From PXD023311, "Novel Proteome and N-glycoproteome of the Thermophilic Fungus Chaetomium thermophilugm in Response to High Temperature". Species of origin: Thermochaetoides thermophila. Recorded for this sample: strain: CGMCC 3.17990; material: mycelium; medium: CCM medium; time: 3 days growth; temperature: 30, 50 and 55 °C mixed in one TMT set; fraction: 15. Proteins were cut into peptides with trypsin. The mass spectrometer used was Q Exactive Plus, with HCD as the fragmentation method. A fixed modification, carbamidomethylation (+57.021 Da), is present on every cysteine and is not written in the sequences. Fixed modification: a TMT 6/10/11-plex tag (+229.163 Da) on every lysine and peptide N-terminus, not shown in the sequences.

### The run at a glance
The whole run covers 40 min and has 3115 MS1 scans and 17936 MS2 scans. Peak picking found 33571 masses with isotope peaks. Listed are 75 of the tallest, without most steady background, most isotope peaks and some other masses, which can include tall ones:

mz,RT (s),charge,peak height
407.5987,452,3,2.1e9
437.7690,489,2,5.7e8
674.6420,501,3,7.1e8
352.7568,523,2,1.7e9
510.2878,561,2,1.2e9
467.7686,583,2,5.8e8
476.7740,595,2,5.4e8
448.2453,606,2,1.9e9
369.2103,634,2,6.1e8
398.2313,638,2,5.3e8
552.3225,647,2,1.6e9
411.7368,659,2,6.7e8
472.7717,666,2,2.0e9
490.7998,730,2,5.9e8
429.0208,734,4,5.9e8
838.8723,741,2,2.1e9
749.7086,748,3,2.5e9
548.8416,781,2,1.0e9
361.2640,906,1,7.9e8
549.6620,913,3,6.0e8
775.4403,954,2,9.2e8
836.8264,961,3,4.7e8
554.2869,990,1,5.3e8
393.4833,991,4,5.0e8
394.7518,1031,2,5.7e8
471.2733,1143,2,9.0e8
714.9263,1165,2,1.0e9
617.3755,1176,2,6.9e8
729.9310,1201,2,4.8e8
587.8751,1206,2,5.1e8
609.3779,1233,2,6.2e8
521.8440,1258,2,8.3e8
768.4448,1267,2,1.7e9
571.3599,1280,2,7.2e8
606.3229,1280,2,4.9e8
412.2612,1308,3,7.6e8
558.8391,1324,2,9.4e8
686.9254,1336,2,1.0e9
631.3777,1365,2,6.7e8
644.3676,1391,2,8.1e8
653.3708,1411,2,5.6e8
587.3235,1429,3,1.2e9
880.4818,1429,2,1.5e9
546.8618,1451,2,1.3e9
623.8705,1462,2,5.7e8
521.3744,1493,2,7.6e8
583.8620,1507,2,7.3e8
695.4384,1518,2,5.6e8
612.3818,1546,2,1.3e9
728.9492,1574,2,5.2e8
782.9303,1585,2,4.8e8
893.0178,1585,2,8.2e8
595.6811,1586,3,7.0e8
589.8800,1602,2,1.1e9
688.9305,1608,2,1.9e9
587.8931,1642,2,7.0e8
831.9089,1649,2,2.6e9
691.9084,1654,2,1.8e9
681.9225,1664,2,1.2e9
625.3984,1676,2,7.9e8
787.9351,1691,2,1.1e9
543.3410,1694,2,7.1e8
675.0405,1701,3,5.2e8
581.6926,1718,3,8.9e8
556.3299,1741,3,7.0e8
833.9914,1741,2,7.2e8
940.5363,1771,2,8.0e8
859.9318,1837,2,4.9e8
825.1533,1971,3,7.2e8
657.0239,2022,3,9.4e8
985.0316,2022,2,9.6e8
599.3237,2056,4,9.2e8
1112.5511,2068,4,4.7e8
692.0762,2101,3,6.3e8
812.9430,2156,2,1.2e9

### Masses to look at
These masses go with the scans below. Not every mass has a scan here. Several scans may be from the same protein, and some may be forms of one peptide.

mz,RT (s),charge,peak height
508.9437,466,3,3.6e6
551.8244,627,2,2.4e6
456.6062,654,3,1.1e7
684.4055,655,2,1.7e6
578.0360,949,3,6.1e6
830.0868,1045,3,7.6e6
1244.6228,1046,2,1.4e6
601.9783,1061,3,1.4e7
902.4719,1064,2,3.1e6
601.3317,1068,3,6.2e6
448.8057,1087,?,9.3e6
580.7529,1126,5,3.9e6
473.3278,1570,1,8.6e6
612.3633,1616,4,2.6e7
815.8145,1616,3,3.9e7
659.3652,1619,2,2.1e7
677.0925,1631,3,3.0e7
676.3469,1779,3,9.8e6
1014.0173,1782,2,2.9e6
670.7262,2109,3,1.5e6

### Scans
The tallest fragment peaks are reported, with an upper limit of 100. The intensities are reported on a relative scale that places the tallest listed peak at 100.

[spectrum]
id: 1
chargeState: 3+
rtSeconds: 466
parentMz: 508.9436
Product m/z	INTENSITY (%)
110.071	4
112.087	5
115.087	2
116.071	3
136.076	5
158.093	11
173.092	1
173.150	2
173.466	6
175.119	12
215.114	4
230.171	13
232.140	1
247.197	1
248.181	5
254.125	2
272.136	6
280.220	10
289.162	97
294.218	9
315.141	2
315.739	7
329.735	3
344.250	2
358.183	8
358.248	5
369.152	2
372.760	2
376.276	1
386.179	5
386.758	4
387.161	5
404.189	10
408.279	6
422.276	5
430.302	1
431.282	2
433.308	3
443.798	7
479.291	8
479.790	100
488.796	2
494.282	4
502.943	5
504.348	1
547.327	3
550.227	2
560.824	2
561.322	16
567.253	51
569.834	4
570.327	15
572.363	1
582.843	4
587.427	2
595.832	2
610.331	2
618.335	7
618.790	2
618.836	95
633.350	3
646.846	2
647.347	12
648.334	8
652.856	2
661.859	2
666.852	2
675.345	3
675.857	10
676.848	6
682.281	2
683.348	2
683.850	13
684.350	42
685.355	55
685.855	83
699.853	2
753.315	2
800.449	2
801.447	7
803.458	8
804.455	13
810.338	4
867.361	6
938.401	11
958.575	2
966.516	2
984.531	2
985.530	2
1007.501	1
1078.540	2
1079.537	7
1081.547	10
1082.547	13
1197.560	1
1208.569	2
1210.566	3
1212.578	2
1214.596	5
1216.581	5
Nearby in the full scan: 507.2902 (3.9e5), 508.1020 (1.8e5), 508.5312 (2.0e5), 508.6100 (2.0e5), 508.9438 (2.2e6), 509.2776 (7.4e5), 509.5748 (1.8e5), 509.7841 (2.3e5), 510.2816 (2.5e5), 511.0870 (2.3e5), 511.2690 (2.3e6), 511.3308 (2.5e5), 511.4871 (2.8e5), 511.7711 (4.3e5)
Matched peaks:
  175.119 y1
  232.140 y2
  289.162 y3
  404.189 y4
  567.253 y5
  682.281 y6
  753.315 y7
  810.338 y8
  867.361 y9
  938.401 y10
  587.427 b1
  294.218 b1++
  329.735 b2++
  358.248 b3++
  386.758 b4++
  422.276 b5++
  958.575 b6
  479.790 b6++
  561.322 b7++
  618.836 b8++
  647.347 b9++
  675.857 b10++
  158.093 y1-NH3
  215.114 y2-NH3
  272.136 y3-NH3
  386.179 y4-H2O
  387.161 y4-NH3
  550.227 y5-NH3
  666.852 b10-H2O++
  502.943 precursor-H2O+++
  112.087 immonium R-NH3
  136.076 immonium Y
  230.171 cleaved tag
Match: KAGGADYN[+0.9840]GGR - near certain
From: Putative actin binding protein (CTHT_0010480, G0S0L9, Chaetomium thermophilum)

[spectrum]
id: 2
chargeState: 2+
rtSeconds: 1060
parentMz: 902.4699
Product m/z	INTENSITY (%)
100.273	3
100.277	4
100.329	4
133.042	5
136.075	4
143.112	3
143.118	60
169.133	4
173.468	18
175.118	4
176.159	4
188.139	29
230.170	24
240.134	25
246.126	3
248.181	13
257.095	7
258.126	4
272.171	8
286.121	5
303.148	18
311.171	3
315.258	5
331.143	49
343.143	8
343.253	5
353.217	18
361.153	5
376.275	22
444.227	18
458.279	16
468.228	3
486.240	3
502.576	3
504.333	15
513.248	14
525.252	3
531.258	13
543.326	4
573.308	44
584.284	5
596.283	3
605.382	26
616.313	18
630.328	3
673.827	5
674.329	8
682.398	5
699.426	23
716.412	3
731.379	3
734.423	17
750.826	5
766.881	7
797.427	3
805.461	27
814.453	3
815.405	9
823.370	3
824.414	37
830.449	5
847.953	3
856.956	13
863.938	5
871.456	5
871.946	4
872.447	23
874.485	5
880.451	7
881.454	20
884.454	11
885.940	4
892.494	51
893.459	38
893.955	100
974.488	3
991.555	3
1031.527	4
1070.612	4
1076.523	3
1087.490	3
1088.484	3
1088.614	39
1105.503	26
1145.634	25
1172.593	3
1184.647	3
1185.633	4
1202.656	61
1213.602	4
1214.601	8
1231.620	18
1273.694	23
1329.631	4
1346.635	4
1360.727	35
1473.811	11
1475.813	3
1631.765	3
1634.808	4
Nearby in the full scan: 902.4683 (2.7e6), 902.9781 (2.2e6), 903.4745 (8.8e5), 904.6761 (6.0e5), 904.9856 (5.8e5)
Matched peaks:
  175.118 y1
  272.171 y2
  699.426 y6
  814.453 y7
  974.488 y8
  1231.620 y11
  616.313 y11++
  1346.635 y12
  673.827 y12++
  343.253 b1
  458.279 b2
  573.308 b3
  630.328 b4
  731.379 b5
  830.449 b6
  1105.503 b8
  766.881 b12++
  815.405 b13++
  682.398 y6-NH3
  797.427 y7-NH3
  1213.602 y11-H2O
  1214.601 y11-NH3
  1329.631 y12-NH3
  1087.490 b8-H2O
  315.258 a1
  893.459 precursor-H2O++
  893.955 precursor-NH3++
  343.143 internal TVC-H2O
  361.153 internal TVC
  133.042 immonium C(cam)
  230.170 cleaved tag
  674.329 y12++ isotope
Match: LDDGTVCDLTGRPR - very likely
From: Endoplasmic reticulum lectin (CTHT_0000800, G0RYW4, Chaetomium thermophilum)

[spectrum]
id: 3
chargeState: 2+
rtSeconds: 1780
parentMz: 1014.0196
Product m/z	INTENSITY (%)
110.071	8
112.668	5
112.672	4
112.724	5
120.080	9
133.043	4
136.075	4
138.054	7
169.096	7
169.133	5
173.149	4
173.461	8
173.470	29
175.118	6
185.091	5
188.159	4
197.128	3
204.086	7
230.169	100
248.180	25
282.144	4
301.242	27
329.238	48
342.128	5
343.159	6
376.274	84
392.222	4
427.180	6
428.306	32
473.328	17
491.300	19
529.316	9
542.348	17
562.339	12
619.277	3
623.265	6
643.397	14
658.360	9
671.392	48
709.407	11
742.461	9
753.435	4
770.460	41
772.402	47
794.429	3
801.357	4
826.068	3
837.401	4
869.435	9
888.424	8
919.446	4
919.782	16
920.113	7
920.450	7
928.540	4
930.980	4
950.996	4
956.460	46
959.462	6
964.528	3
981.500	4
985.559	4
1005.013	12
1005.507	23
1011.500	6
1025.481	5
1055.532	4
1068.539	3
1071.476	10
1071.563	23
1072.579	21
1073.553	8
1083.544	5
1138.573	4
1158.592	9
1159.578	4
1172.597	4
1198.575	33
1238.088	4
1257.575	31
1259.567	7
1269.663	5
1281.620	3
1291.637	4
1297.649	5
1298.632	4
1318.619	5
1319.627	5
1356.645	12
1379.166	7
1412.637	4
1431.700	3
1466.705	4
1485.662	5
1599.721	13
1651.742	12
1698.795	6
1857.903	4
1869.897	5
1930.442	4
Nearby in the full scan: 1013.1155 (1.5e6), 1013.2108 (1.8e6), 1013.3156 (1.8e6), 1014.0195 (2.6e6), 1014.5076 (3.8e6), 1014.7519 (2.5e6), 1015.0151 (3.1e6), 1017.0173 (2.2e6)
Matched peaks:
  376.274 y1
  491.300 y2
  562.339 y3
  709.407 y4
  869.435 y5
  956.460 y6
  1257.575 y8
  1356.645 y9
  1599.721 y11
  1698.795 y12
  329.238 b1
  428.306 b2
  542.348 b3
  671.392 b4
  770.460 b5
  1071.563 b7
  1158.592 b8
  1318.619 b9
  1651.742 b12
  753.435 b5-NH3
  301.242 a1
  643.397 a4
  742.461 a5
  1005.013 precursor-H2O++
  1005.507 precursor-NH3++
  343.159 internal VNE
  120.080 immonium F
  133.043 immonium C(cam)
  230.169 cleaved tag
  1319.627 b9 isotope
Match: VVNEVWDSCFADK - near certain
From: Mitochondrial inner membrane protease ATP23 (CTHT_0022430, G0S437, Chaetomium thermophilum)

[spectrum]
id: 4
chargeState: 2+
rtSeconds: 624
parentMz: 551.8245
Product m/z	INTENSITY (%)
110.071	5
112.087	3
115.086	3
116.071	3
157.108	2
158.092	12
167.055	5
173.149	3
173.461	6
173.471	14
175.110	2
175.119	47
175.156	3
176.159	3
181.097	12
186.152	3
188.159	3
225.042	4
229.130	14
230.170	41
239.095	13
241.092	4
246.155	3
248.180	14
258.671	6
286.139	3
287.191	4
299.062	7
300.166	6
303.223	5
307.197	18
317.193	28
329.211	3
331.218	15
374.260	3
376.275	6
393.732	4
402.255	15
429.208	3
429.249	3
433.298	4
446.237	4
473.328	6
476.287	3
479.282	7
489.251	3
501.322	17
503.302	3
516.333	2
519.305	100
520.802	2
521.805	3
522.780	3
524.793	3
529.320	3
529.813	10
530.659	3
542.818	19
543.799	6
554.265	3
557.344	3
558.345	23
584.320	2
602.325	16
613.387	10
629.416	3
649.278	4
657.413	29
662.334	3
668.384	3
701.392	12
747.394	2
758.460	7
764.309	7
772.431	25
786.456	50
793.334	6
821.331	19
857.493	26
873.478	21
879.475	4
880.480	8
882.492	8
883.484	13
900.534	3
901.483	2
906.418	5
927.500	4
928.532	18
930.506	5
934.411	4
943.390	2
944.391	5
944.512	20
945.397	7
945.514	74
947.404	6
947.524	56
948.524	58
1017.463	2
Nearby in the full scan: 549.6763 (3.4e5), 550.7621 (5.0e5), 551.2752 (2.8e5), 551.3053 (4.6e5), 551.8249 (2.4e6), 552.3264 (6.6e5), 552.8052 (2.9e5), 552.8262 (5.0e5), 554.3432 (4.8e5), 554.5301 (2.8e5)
Matched peaks:
  175.119 y1
  246.155 y2
  317.193 y3
  446.237 y4
  602.325 y6
  701.392 y7
  772.431 y8
  331.218 b1
  402.255 b2
  501.322 b3
  558.345 b4
  657.413 b5
  786.456 b6
  857.493 b7
  928.532 b8
  157.108 y1-H2O
  158.092 y1-NH3
  229.130 y2-NH3
  300.166 y3-NH3
  429.208 y4-NH3
  584.320 y6-H2O
  303.223 a1
  374.260 a2
  473.328 a3
  629.416 a5
  758.460 a6
  900.534 a8
  542.818 precursor-H2O++
  286.139 internal GVE
  112.087 immonium R-NH3
  230.170 cleaved tag
Match: TAVGVEAAR - near certain
From: Threonine synthase (CTHT_0002020, G0RZ80, Chaetomium thermophilum)

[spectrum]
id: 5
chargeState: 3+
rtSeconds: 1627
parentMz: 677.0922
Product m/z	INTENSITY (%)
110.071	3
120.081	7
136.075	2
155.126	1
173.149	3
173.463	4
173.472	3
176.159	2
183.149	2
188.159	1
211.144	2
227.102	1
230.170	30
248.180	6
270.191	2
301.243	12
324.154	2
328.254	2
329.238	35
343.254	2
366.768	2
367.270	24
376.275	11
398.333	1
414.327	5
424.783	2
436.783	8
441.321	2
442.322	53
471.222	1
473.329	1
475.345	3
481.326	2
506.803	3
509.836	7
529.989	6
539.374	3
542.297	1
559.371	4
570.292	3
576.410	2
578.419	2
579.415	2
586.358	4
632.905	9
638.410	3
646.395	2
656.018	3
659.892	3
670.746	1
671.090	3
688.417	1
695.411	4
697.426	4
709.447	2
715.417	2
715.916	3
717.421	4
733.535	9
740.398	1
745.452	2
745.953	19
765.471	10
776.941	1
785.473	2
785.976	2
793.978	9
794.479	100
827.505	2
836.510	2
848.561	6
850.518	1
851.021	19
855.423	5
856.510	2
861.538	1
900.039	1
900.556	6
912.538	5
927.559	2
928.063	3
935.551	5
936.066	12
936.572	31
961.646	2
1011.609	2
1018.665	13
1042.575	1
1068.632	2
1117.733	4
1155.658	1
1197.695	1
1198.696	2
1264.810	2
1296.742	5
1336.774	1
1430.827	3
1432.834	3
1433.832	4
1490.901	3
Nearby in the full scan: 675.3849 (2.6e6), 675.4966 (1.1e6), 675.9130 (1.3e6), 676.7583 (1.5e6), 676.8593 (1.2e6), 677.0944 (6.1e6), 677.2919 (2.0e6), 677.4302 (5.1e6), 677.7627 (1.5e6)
Matched peaks:
  376.275 y1
  733.535 y2
  367.270 y2++
  848.561 y3
  424.783 y3++
  961.646 y4
  481.326 y4++
  1018.665 y5
  509.836 y5++
  1117.733 y6
  559.371 y6++
  1264.810 y7
  632.905 y7++
  697.426 y8++
  1490.901 y9
  745.953 y9++
  794.479 y10++
  529.989 y10+++
  851.021 y11++
  329.238 b1
  442.322 b2
  539.374 b3
  765.471 b5
  912.538 b6
  1011.609 b7
  1068.632 b8
  1296.742 b10
  827.505 b11++
  688.417 y8-H2O++
  785.473 y10-H2O++
  301.243 a1
  414.327 a2
  671.090 precursor-H2O+++
  183.149 internal LP-CO
  211.144 internal LP
  227.102 internal PE
  324.154 internal PPE
  471.222 internal PPEF
  570.292 internal PPEFV
  120.081 immonium F
  230.170 cleaved tag
  785.976 y10-H2O++ isotope
Match: VLPPEFVGLDKK - near certain
From: Threonine synthase (CTHT_0002020, G0RZ80, Chaetomium thermophilum)

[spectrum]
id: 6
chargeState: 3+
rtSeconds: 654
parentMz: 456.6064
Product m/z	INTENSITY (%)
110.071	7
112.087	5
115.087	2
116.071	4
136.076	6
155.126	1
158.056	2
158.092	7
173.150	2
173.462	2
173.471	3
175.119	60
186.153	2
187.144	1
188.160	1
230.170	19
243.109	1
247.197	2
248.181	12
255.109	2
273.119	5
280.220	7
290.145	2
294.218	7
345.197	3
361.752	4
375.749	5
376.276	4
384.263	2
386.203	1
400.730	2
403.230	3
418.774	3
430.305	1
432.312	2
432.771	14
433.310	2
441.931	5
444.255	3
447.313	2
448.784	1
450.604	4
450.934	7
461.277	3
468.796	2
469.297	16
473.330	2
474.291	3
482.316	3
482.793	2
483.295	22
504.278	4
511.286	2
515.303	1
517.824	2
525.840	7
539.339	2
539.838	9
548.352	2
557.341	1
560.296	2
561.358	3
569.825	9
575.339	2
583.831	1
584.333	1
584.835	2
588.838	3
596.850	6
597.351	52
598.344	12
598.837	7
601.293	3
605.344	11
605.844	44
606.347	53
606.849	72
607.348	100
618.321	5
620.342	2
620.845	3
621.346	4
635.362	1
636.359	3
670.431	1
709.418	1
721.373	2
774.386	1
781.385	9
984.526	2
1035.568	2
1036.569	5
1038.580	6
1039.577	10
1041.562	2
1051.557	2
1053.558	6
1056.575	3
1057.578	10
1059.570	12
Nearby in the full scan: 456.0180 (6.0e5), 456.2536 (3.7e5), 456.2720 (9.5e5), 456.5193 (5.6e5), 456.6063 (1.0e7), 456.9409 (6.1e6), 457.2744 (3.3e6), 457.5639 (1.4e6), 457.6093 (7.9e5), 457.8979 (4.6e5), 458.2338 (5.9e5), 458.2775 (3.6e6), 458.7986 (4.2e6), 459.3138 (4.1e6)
Matched peaks:
  175.119 y1
  290.145 y2
  403.230 y3
  504.278 y4
  618.321 y5
  781.385 y6
  294.218 b1++
  375.749 b2++
  432.771 b3++
  483.295 b4++
  539.838 b5++
  597.351 b6++
  158.092 y1-NH3
  273.119 y2-NH3
  386.203 y3-NH3
  601.293 y5-NH3
  474.291 b4-H2O++
  588.838 b6-NH3++
  450.604 precursor-H2O+++
  450.934 precursor-NH3+++
  112.087 immonium R-NH3
  136.076 immonium Y
  230.170 cleaved tag
Match: KYNTLDR - near certain
From: Proline dehydrogenase (CTHT_0074640, G0SI62, Chaetomium thermophilum)

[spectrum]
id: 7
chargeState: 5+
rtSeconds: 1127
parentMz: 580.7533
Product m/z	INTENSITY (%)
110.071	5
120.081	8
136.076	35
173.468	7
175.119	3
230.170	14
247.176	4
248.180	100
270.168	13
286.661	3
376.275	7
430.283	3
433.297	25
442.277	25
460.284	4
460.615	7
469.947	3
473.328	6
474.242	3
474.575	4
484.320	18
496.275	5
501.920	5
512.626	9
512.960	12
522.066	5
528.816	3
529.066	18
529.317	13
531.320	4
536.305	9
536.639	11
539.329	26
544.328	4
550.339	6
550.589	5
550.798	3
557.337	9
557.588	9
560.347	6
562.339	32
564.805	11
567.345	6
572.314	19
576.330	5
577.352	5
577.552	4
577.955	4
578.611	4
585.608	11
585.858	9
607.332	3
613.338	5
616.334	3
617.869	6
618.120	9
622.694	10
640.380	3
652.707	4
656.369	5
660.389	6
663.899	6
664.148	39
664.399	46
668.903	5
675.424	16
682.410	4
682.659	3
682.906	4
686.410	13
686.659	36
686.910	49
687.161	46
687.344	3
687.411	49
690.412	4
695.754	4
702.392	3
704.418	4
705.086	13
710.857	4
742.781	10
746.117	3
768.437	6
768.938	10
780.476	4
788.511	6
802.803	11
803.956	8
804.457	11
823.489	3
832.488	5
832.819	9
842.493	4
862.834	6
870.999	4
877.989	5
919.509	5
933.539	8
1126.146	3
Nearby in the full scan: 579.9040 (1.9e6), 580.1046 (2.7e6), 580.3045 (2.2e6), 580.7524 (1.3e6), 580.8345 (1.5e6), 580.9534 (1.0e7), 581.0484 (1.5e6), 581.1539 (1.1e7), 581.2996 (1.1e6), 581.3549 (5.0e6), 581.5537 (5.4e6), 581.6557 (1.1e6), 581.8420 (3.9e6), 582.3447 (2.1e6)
Matched peaks: none made
Match: unassigned

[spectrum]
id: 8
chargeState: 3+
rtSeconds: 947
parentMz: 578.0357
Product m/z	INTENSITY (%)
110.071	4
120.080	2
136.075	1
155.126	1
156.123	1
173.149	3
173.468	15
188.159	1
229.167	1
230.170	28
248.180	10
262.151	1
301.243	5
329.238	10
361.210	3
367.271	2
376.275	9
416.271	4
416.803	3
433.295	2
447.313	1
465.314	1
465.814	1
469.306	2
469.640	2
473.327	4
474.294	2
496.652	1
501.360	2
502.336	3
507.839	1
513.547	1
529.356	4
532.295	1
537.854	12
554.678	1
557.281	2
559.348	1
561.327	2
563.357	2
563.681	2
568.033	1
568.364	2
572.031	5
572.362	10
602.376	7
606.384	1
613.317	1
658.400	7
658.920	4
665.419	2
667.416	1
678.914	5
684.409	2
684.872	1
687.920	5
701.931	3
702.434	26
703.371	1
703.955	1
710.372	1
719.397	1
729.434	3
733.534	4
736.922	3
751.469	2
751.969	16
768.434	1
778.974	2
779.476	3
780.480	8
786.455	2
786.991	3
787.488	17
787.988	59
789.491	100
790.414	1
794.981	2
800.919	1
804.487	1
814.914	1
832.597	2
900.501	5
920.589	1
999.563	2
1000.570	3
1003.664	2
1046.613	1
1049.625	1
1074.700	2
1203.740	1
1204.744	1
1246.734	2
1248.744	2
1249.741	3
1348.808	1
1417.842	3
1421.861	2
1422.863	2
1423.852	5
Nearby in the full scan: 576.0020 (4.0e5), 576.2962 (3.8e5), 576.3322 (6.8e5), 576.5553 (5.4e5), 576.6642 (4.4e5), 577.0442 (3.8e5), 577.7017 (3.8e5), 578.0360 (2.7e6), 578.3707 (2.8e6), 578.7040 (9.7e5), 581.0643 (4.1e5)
Matched peaks:
  376.275 y1
  733.534 y2
  367.271 y2++
  832.597 y3
  416.803 y3++
  1003.664 y5
  502.336 y5++
  1074.700 y6
  537.854 y6++
  1203.740 y7
  602.376 y7++
  658.920 y8++
  702.434 y9++
  329.238 b1
  416.271 b2
  529.356 b3
  658.400 b4
  729.434 b5
  786.455 b6
  900.501 b7
  999.563 b8
  678.914 b9++
  465.314 y4-NH3++
  301.243 a1
  501.360 a3
  572.031 precursor-H2O+++
  572.362 precursor-NH3+++
  230.170 cleaved tag
  465.814 y4-NH3++ isotope
  1204.744 y7 isotope
Match: VSIEAGNVKK - near certain
From: Putative actin binding protein (CTHT_0010480, G0S0L9, Chaetomium thermophilum)

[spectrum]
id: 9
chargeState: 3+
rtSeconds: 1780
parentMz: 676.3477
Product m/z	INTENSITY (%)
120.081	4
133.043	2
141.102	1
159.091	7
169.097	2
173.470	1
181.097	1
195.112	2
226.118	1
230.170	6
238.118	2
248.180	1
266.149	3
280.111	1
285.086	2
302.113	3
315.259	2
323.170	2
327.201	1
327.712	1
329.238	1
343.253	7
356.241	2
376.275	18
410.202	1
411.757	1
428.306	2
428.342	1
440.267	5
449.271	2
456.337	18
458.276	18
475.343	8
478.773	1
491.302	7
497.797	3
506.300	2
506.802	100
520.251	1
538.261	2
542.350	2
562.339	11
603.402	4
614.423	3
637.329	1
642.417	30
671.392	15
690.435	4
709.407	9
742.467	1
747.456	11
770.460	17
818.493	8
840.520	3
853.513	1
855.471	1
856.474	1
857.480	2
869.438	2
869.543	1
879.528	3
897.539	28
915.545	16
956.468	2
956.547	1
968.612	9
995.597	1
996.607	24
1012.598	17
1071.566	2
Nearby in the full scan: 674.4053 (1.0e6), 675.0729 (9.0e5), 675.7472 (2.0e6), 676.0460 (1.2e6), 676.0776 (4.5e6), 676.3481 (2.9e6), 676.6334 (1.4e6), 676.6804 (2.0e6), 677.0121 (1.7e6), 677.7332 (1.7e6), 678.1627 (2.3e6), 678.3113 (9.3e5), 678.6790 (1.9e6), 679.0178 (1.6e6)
The same neutral mass as scan 3, at another charge and at about the same time. Recurring here: that scan's b5, b7, y1, y2, y3, y4, y5 and y6.
Matched peaks:
  376.275 y1
  491.302 y2
  562.339 y3
  709.407 y4
  869.438 y5
  956.468 y6
  329.238 b1
  428.306 b2
  542.350 b3
  671.392 b4
  770.460 b5
  956.547 b6
  1071.566 b7
  742.467 a5
  120.081 immonium F
  133.043 immonium C(cam)
  159.091 immonium W
  230.170 cleaved tag
Match: VVNEVWDSCFADK - near certain
From: Mitochondrial inner membrane protease ATP23 (CTHT_0022430, G0S437, Chaetomium thermophilum)

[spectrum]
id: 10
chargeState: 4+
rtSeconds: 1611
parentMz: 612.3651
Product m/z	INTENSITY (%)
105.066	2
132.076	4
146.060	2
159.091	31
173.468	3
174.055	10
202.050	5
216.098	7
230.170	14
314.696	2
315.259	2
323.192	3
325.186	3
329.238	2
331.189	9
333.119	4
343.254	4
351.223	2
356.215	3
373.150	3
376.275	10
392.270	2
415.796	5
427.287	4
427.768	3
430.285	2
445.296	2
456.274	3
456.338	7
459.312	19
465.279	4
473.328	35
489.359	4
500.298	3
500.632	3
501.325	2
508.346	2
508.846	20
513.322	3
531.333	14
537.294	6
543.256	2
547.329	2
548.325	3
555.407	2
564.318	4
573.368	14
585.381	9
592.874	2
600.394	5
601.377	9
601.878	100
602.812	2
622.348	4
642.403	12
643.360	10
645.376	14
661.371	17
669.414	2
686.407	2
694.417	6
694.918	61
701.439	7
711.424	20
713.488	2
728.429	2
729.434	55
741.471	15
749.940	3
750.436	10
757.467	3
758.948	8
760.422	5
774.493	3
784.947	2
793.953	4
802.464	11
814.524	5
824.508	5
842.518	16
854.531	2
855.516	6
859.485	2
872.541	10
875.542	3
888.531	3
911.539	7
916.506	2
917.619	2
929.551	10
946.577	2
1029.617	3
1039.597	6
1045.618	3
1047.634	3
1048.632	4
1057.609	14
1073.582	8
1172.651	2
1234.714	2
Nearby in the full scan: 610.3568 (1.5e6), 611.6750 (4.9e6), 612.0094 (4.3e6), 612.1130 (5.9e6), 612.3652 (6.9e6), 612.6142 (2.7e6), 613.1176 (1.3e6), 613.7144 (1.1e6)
Matched peaks:
  376.275 y1
  473.328 y2
  415.796 y3++
  917.619 y4
  459.312 y4++
  508.846 y5++
  573.368 y6++
  601.878 y7++
  694.918 y8++
  758.948 y9++
  802.464 y10++
  343.254 b1
  456.338 b2
  585.381 b3
  642.403 b4
  729.434 b5
  842.518 b6
  929.551 b7
  1057.609 b8
  592.874 y7-H2O++
  686.407 y8-NH3++
  749.940 y9-H2O++
  750.436 y9-NH3++
  793.953 y10-NH3++
  711.424 b5-H2O
  824.508 b6-H2O
  911.539 b7-H2O
  1039.597 b8-H2O
  315.259 a1
  701.439 a5
  814.524 a6
  1029.617 a8
  216.098 internal SQ
  373.150 internal WGE
  427.287 internal SK-H2O
  445.296 internal SK
  159.091 immonium W
  230.170 cleaved tag
Match: ILEGSISQWGEVSKPK with an M+1 precursor - near certain
From: RNA polymerase II degradation factor 1 (CTHT_0035110, G0S6P4, Chaetomium thermophilum)

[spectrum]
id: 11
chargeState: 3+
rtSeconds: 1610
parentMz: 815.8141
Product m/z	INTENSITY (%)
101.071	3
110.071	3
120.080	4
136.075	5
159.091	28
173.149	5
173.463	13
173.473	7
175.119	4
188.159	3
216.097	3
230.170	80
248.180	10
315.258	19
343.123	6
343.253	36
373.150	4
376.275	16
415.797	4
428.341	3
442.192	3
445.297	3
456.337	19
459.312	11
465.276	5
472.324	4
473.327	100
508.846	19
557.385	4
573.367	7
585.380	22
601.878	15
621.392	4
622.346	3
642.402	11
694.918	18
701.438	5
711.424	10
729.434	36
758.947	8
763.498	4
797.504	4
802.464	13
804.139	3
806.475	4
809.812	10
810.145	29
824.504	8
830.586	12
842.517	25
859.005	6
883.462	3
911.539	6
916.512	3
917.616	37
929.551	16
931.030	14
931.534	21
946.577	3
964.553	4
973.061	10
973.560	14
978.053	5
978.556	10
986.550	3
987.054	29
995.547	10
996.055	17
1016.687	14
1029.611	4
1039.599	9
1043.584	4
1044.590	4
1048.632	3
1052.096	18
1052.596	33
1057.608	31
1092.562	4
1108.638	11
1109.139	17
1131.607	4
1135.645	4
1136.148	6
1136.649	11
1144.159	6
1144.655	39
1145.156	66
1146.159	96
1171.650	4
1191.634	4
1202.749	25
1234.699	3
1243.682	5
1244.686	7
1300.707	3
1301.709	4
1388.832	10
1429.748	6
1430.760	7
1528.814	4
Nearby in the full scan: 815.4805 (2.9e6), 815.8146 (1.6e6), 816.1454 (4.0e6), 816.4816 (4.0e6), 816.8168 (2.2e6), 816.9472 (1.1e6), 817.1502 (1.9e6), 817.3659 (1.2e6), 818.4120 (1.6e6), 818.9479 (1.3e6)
Matched peaks:
  376.275 y1
  473.327 y2
  830.586 y3
  415.797 y3++
  917.616 y4
  459.312 y4++
  1016.687 y5
  508.846 y5++
  573.367 y6++
  1202.749 y7
  601.878 y7++
  1388.832 y8
  694.918 y8++
  758.947 y9++
  802.464 y10++
  859.005 y11++
  931.030 y13++
  995.547 y14++
  1052.096 y15++
  343.253 b1
  456.337 b2
  585.380 b3
  642.402 b4
  729.434 b5
  842.517 b6
  929.551 b7
  1057.608 b8
  1243.682 b9
  1300.707 b10
  1429.748 b11
  1528.814 b12
  987.054 b14++
  986.550 y14-H2O++
  1043.584 y15-NH3++
  711.424 b5-H2O
  824.504 b6-H2O
  911.539 b7-H2O
  1039.599 b8-H2O
  978.053 b14-H2O++
  315.258 a1
  428.341 a2
  557.385 a3
  701.438 a5
  1029.611 a8
  809.812 precursor-H2O+++
  810.145 precursor-NH3+++
  216.097 internal SQ
  373.150 internal WGE
  445.297 internal SK
  101.071 immonium Q
  159.091 immonium W
  230.170 cleaved tag
  931.534 y13++ isotope
  978.556 b14-H2O++ isotope
  996.055 y14++ isotope
  1052.596 y15++ isotope
  1244.686 b9 isotope
  1301.709 b10 isotope
  1430.760 b11 isotope
Match: ILEGSISQWGEVSKPK - near certain
From: RNA polymerase II degradation factor 1 (CTHT_0035110, G0S6P4, Chaetomium thermophilum)

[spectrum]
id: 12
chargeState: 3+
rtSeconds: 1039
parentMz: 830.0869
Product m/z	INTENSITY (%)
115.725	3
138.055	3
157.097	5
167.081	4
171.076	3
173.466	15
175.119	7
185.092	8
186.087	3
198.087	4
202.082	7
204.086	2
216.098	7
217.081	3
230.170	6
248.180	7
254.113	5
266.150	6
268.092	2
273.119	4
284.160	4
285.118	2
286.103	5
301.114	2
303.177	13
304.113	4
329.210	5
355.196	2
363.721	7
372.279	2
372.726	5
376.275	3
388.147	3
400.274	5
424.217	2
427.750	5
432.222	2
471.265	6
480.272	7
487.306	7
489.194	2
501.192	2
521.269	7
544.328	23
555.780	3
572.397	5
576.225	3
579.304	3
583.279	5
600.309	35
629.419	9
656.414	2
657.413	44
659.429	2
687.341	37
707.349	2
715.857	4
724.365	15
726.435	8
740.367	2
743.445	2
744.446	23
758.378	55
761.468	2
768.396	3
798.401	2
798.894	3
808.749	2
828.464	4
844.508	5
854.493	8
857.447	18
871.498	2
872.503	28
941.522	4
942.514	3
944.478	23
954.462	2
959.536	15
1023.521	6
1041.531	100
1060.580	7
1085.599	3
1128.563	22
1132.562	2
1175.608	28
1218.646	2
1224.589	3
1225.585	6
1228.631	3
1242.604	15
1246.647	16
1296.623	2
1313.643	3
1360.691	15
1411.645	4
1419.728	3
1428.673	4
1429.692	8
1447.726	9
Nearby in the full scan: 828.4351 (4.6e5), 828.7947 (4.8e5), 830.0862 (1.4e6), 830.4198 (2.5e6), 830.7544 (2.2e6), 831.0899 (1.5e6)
Matched peaks:
  175.119 y1
  303.177 y2
  432.222 y3
  600.309 y5
  687.341 y6
  758.378 y7
  857.447 y8
  944.478 y9
  1041.531 y10
  521.269 y10++
  1128.563 y11
  1242.604 y12
  1313.643 y13
  1428.673 y14
  400.274 b2
  487.306 b3
  544.328 b4
  657.413 b5
  744.446 b6
  872.503 b7
  959.536 b8
  1060.580 b9
  1175.608 b10
  1246.647 b11
  1360.691 b12
  1447.726 b13
  583.279 y5-NH3
  740.367 y7-H2O
  1023.521 y10-H2O
  555.780 y11-H2O++
  1224.589 y12-H2O
  1225.585 y12-NH3
  1296.623 y13-NH3
  1411.645 y14-NH3
  726.435 b6-H2O
  854.493 b7-H2O
  941.522 b8-H2O
  942.514 b8-NH3
  1228.631 b11-H2O
  372.279 a2
  629.419 a5
  844.508 a7
  1218.646 a11
  1419.728 a13
  157.097 internal SP-CO
  167.081 internal SP-H2O
  185.092 internal SP
  186.087 internal AN
  198.087 internal SQ-H2O
  202.082 internal NS
  216.098 internal SQ
  217.081 internal TD
  266.150 internal PSV-H2O
  273.119 internal ANS
  284.160 internal PSV
  286.103 internal STD-H2O
  301.114 internal DAN
  304.113 internal STD
  355.196 internal PSVA
  388.147 internal DANS
  230.170 cleaved tag
Match: GLSGLSQSTDANSPSVASPAEQR - near certain
From: Putative translation initiation factor (CTHT_0066060, G0SGE7, Chaetomium thermophilum)

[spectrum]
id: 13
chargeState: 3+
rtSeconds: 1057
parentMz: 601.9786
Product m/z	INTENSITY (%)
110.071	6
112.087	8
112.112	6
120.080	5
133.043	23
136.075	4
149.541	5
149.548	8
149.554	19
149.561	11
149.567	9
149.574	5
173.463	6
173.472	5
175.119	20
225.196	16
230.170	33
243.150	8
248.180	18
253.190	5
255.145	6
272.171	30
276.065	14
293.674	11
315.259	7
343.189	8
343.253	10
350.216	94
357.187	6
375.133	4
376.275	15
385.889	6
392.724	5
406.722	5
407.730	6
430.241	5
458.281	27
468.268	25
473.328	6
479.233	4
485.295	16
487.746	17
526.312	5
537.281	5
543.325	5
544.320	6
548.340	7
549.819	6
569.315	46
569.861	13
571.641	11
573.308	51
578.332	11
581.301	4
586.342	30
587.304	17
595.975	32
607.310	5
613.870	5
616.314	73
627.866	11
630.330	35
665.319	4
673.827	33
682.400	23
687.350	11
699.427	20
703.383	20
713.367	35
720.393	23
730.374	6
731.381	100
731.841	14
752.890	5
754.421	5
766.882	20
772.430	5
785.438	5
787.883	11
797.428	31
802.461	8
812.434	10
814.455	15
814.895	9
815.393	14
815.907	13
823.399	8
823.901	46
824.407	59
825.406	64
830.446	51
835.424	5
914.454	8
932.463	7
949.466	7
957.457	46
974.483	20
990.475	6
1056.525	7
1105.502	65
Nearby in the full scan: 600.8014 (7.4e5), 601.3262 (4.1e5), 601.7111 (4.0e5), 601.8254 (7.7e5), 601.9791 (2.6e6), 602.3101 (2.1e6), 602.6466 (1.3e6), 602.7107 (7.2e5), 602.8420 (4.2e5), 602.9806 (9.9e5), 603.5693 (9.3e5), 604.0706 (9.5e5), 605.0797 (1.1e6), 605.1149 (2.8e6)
Same neutral mass as scan 2, in a different charge state and at about the same time. Recurring here: that scan's b12++, y1, y2, y6, y7, y8, y11++ and y12++.
Matched peaks:
  175.119 y1
  272.171 y2
  485.295 y4
  243.150 y4++
  586.342 y5
  293.674 y5++
  699.427 y6
  350.216 y6++
  814.455 y7
  407.730 y7++
  974.483 y8
  487.746 y8++
  537.281 y9++
  616.314 y11++
  673.827 y12++
  343.253 b1
  458.281 b2
  573.308 b3
  630.330 b4
  731.381 b5
  830.446 b6
  990.475 b7
  1105.502 b8
  766.882 b12++
  255.145 y2-NH3
  468.268 y4-NH3
  569.315 y5-NH3
  682.400 y6-NH3
  797.428 y7-NH3
  957.457 y8-NH3
  479.233 y8-NH3++
  1056.525 y9-NH3
  607.310 y11-H2O++
  665.319 y12-NH3++
  713.367 b5-H2O
  812.434 b6-H2O
  315.259 a1
  703.383 a5
  595.975 precursor-H2O+++
  276.065 internal CD
  375.133 internal VCD
  112.087 immonium R-NH3
  133.043 immonium C(cam)
  230.170 cleaved tag
Match: LDDGTVCDLTGRPR - near certain
From: Endoplasmic reticulum lectin (CTHT_0000800, G0RYW4, Chaetomium thermophilum)

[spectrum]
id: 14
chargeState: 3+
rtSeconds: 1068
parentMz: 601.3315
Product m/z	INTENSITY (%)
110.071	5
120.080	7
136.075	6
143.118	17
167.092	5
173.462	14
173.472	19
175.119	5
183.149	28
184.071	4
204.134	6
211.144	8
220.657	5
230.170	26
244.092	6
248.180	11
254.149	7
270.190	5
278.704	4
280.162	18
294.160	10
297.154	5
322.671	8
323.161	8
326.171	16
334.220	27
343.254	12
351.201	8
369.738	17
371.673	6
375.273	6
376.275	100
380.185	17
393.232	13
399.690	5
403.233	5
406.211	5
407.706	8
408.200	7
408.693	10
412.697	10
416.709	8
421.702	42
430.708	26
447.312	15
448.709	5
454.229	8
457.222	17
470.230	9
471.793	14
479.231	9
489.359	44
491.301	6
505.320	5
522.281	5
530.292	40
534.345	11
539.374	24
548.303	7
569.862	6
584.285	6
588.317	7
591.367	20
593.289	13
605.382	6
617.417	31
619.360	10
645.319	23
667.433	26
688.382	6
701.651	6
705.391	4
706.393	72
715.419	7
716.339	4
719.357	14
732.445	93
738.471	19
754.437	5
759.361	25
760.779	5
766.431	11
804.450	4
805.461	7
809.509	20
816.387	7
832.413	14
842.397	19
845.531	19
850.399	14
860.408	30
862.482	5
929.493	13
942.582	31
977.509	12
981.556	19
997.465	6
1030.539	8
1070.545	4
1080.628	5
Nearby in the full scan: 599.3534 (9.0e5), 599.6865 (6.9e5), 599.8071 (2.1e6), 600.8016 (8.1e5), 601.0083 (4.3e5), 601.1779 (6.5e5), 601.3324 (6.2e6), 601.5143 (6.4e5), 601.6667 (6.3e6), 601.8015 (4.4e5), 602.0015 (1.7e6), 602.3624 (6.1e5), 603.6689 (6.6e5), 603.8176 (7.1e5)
Matched peaks:
  376.275 y1
  489.359 y2
  617.417 y3
  732.445 y4
  845.531 y5
  942.582 y6
  471.793 y6++
  393.232 b1
  530.292 b2
  645.319 b3
  323.161 b3++
  759.361 b4
  380.185 b4++
  860.408 b5
  430.708 b5++
  479.231 b6++
  1070.545 b7
  593.289 b8++
  715.419 y4-NH3
  371.673 b4-NH3++
  842.397 b5-H2O
  421.702 b5-H2O++
  470.230 b6-H2O++
  584.285 b8-H2O++
  832.413 a5
  183.149 internal PI-CO
  211.144 internal PI
  244.092 internal DQ
  326.171 internal PID
  454.229 internal PIDQ
  110.071 immonium H
  136.075 immonium Y
  230.170 cleaved tag
Match: YHN[+0.9840]NTPIDQIK - very likely; YHNN[+0.9840]TPIDQIK - long shot
Positional isomers that this scan does not fully resolve.
From: Putative translation initiation factor (CTHT_0066060, G0SGE7, Chaetomium thermophilum)

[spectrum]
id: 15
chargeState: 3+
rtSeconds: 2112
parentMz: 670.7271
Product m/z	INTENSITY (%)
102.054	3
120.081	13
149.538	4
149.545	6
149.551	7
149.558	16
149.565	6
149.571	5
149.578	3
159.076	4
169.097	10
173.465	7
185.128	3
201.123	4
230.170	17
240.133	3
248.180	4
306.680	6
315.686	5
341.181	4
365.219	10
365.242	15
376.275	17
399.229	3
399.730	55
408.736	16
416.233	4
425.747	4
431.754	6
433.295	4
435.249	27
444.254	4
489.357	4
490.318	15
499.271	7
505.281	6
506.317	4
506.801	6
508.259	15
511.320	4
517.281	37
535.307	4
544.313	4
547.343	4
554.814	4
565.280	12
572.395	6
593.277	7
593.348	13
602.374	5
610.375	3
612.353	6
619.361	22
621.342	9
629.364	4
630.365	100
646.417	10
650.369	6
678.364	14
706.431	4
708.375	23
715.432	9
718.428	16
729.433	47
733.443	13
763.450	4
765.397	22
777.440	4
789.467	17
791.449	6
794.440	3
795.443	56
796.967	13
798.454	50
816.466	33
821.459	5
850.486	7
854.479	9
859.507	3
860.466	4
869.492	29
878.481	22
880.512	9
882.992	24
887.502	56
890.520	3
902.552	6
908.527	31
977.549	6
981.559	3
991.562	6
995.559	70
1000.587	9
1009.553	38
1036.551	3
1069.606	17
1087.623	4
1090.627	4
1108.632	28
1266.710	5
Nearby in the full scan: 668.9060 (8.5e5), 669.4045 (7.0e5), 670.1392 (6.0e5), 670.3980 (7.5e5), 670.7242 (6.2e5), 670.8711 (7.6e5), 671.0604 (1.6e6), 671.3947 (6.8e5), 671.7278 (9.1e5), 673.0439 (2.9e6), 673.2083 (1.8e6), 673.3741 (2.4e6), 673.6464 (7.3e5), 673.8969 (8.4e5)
Matched peaks:
  376.275 y1
  490.318 y2
  619.361 y3
  718.428 y4
  789.467 y5
  902.552 y6
  547.343 b3
  646.417 b4
  733.443 b5
  880.512 b6
  1009.553 b7
  1108.632 b8
  630.365 y9-H2O++
  715.432 b5-H2O
  981.559 a7
  102.054 immonium E
  120.081 immonium F
  230.170 cleaved tag
Match: FGLVSFEVLAVENK - near certain
From: GPN-loop GTPase 2 (CTHT_0034560, G0S6D8, Chaetomium thermophilum)

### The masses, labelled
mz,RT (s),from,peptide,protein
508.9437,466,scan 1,KAGGADYN[+0.9840]GGR,Putative actin binding protein (G0S0L9)
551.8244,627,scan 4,TAVGVEAAR,Threonine synthase (G0RZ80)
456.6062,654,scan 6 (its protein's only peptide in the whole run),KYNTLDR,Proline dehydrogenase (G0SI62) (rests on one peptide)
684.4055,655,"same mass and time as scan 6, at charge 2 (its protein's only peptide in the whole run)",KYNTLDR,Proline dehydrogenase (G0SI62) (rests on one peptide)
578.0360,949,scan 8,VSIEAGNVKK,Putative actin binding protein (G0S0L9)
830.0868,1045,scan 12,GLSGLSQSTDANSPSVASPAEQR,Putative translation initiation factor (G0SGE7)
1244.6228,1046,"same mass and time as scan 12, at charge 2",GLSGLSQSTDANSPSVASPAEQR,Putative translation initiation factor (G0SGE7)
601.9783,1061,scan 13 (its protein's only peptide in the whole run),LDDGTVCDLTGRPR,Endoplasmic reticulum lectin (G0RYW4) (rests on one peptide)
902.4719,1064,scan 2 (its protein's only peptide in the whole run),LDDGTVCDLTGRPR,Endoplasmic reticulum lectin (G0RYW4) (rests on one peptide)
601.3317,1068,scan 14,YHN[+0.9840]NTPIDQIK (site uncertain),Putative translation initiation factor (G0SGE7)
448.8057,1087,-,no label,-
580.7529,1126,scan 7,no label,-
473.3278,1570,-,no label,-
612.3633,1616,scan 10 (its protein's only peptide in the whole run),ILEGSISQWGEVSKPK with an M+1 precursor,RNA polymerase II degradation factor 1 (G0S6P4) (rests on one peptide)
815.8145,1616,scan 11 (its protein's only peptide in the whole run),ILEGSISQWGEVSKPK,RNA polymerase II degradation factor 1 (G0S6P4) (rests on one peptide)
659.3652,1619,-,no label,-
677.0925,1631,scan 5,VLPPEFVGLDKK,Threonine synthase (G0RZ80)
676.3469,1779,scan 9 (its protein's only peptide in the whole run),VVNEVWDSCFADK,Mitochondrial inner membrane protease ATP23 (G0S437) (rests on one peptide)
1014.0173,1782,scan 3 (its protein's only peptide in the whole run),VVNEVWDSCFADK,Mitochondrial inner membrane protease ATP23 (G0S437) (rests on one peptide)
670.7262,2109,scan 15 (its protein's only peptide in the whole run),FGLVSFEVLAVENK,GPN-loop GTPase 2 (G0S6D8) (rests on one peptide)

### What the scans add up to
- Scans 1 and 8: 2 peptides of Putative actin binding protein (CTHT_0010480, G0S0L9, Chaetomium thermophilum). These scans cover residues 98-107 and 135-145 of its 336 residues.
- Scans 4 and 5: 2 peptides of Threonine synthase (CTHT_0002020, G0RZ80, Chaetomium thermophilum). These scans cover residues 446-454 and 497-508 of its 541 residues.
- Scans 12 and 14: 2 peptides of Putative translation initiation factor (CTHT_0066060, G0SGE7, Chaetomium thermophilum). These scans cover residues 11-33 and 106-116 of its 291 residues.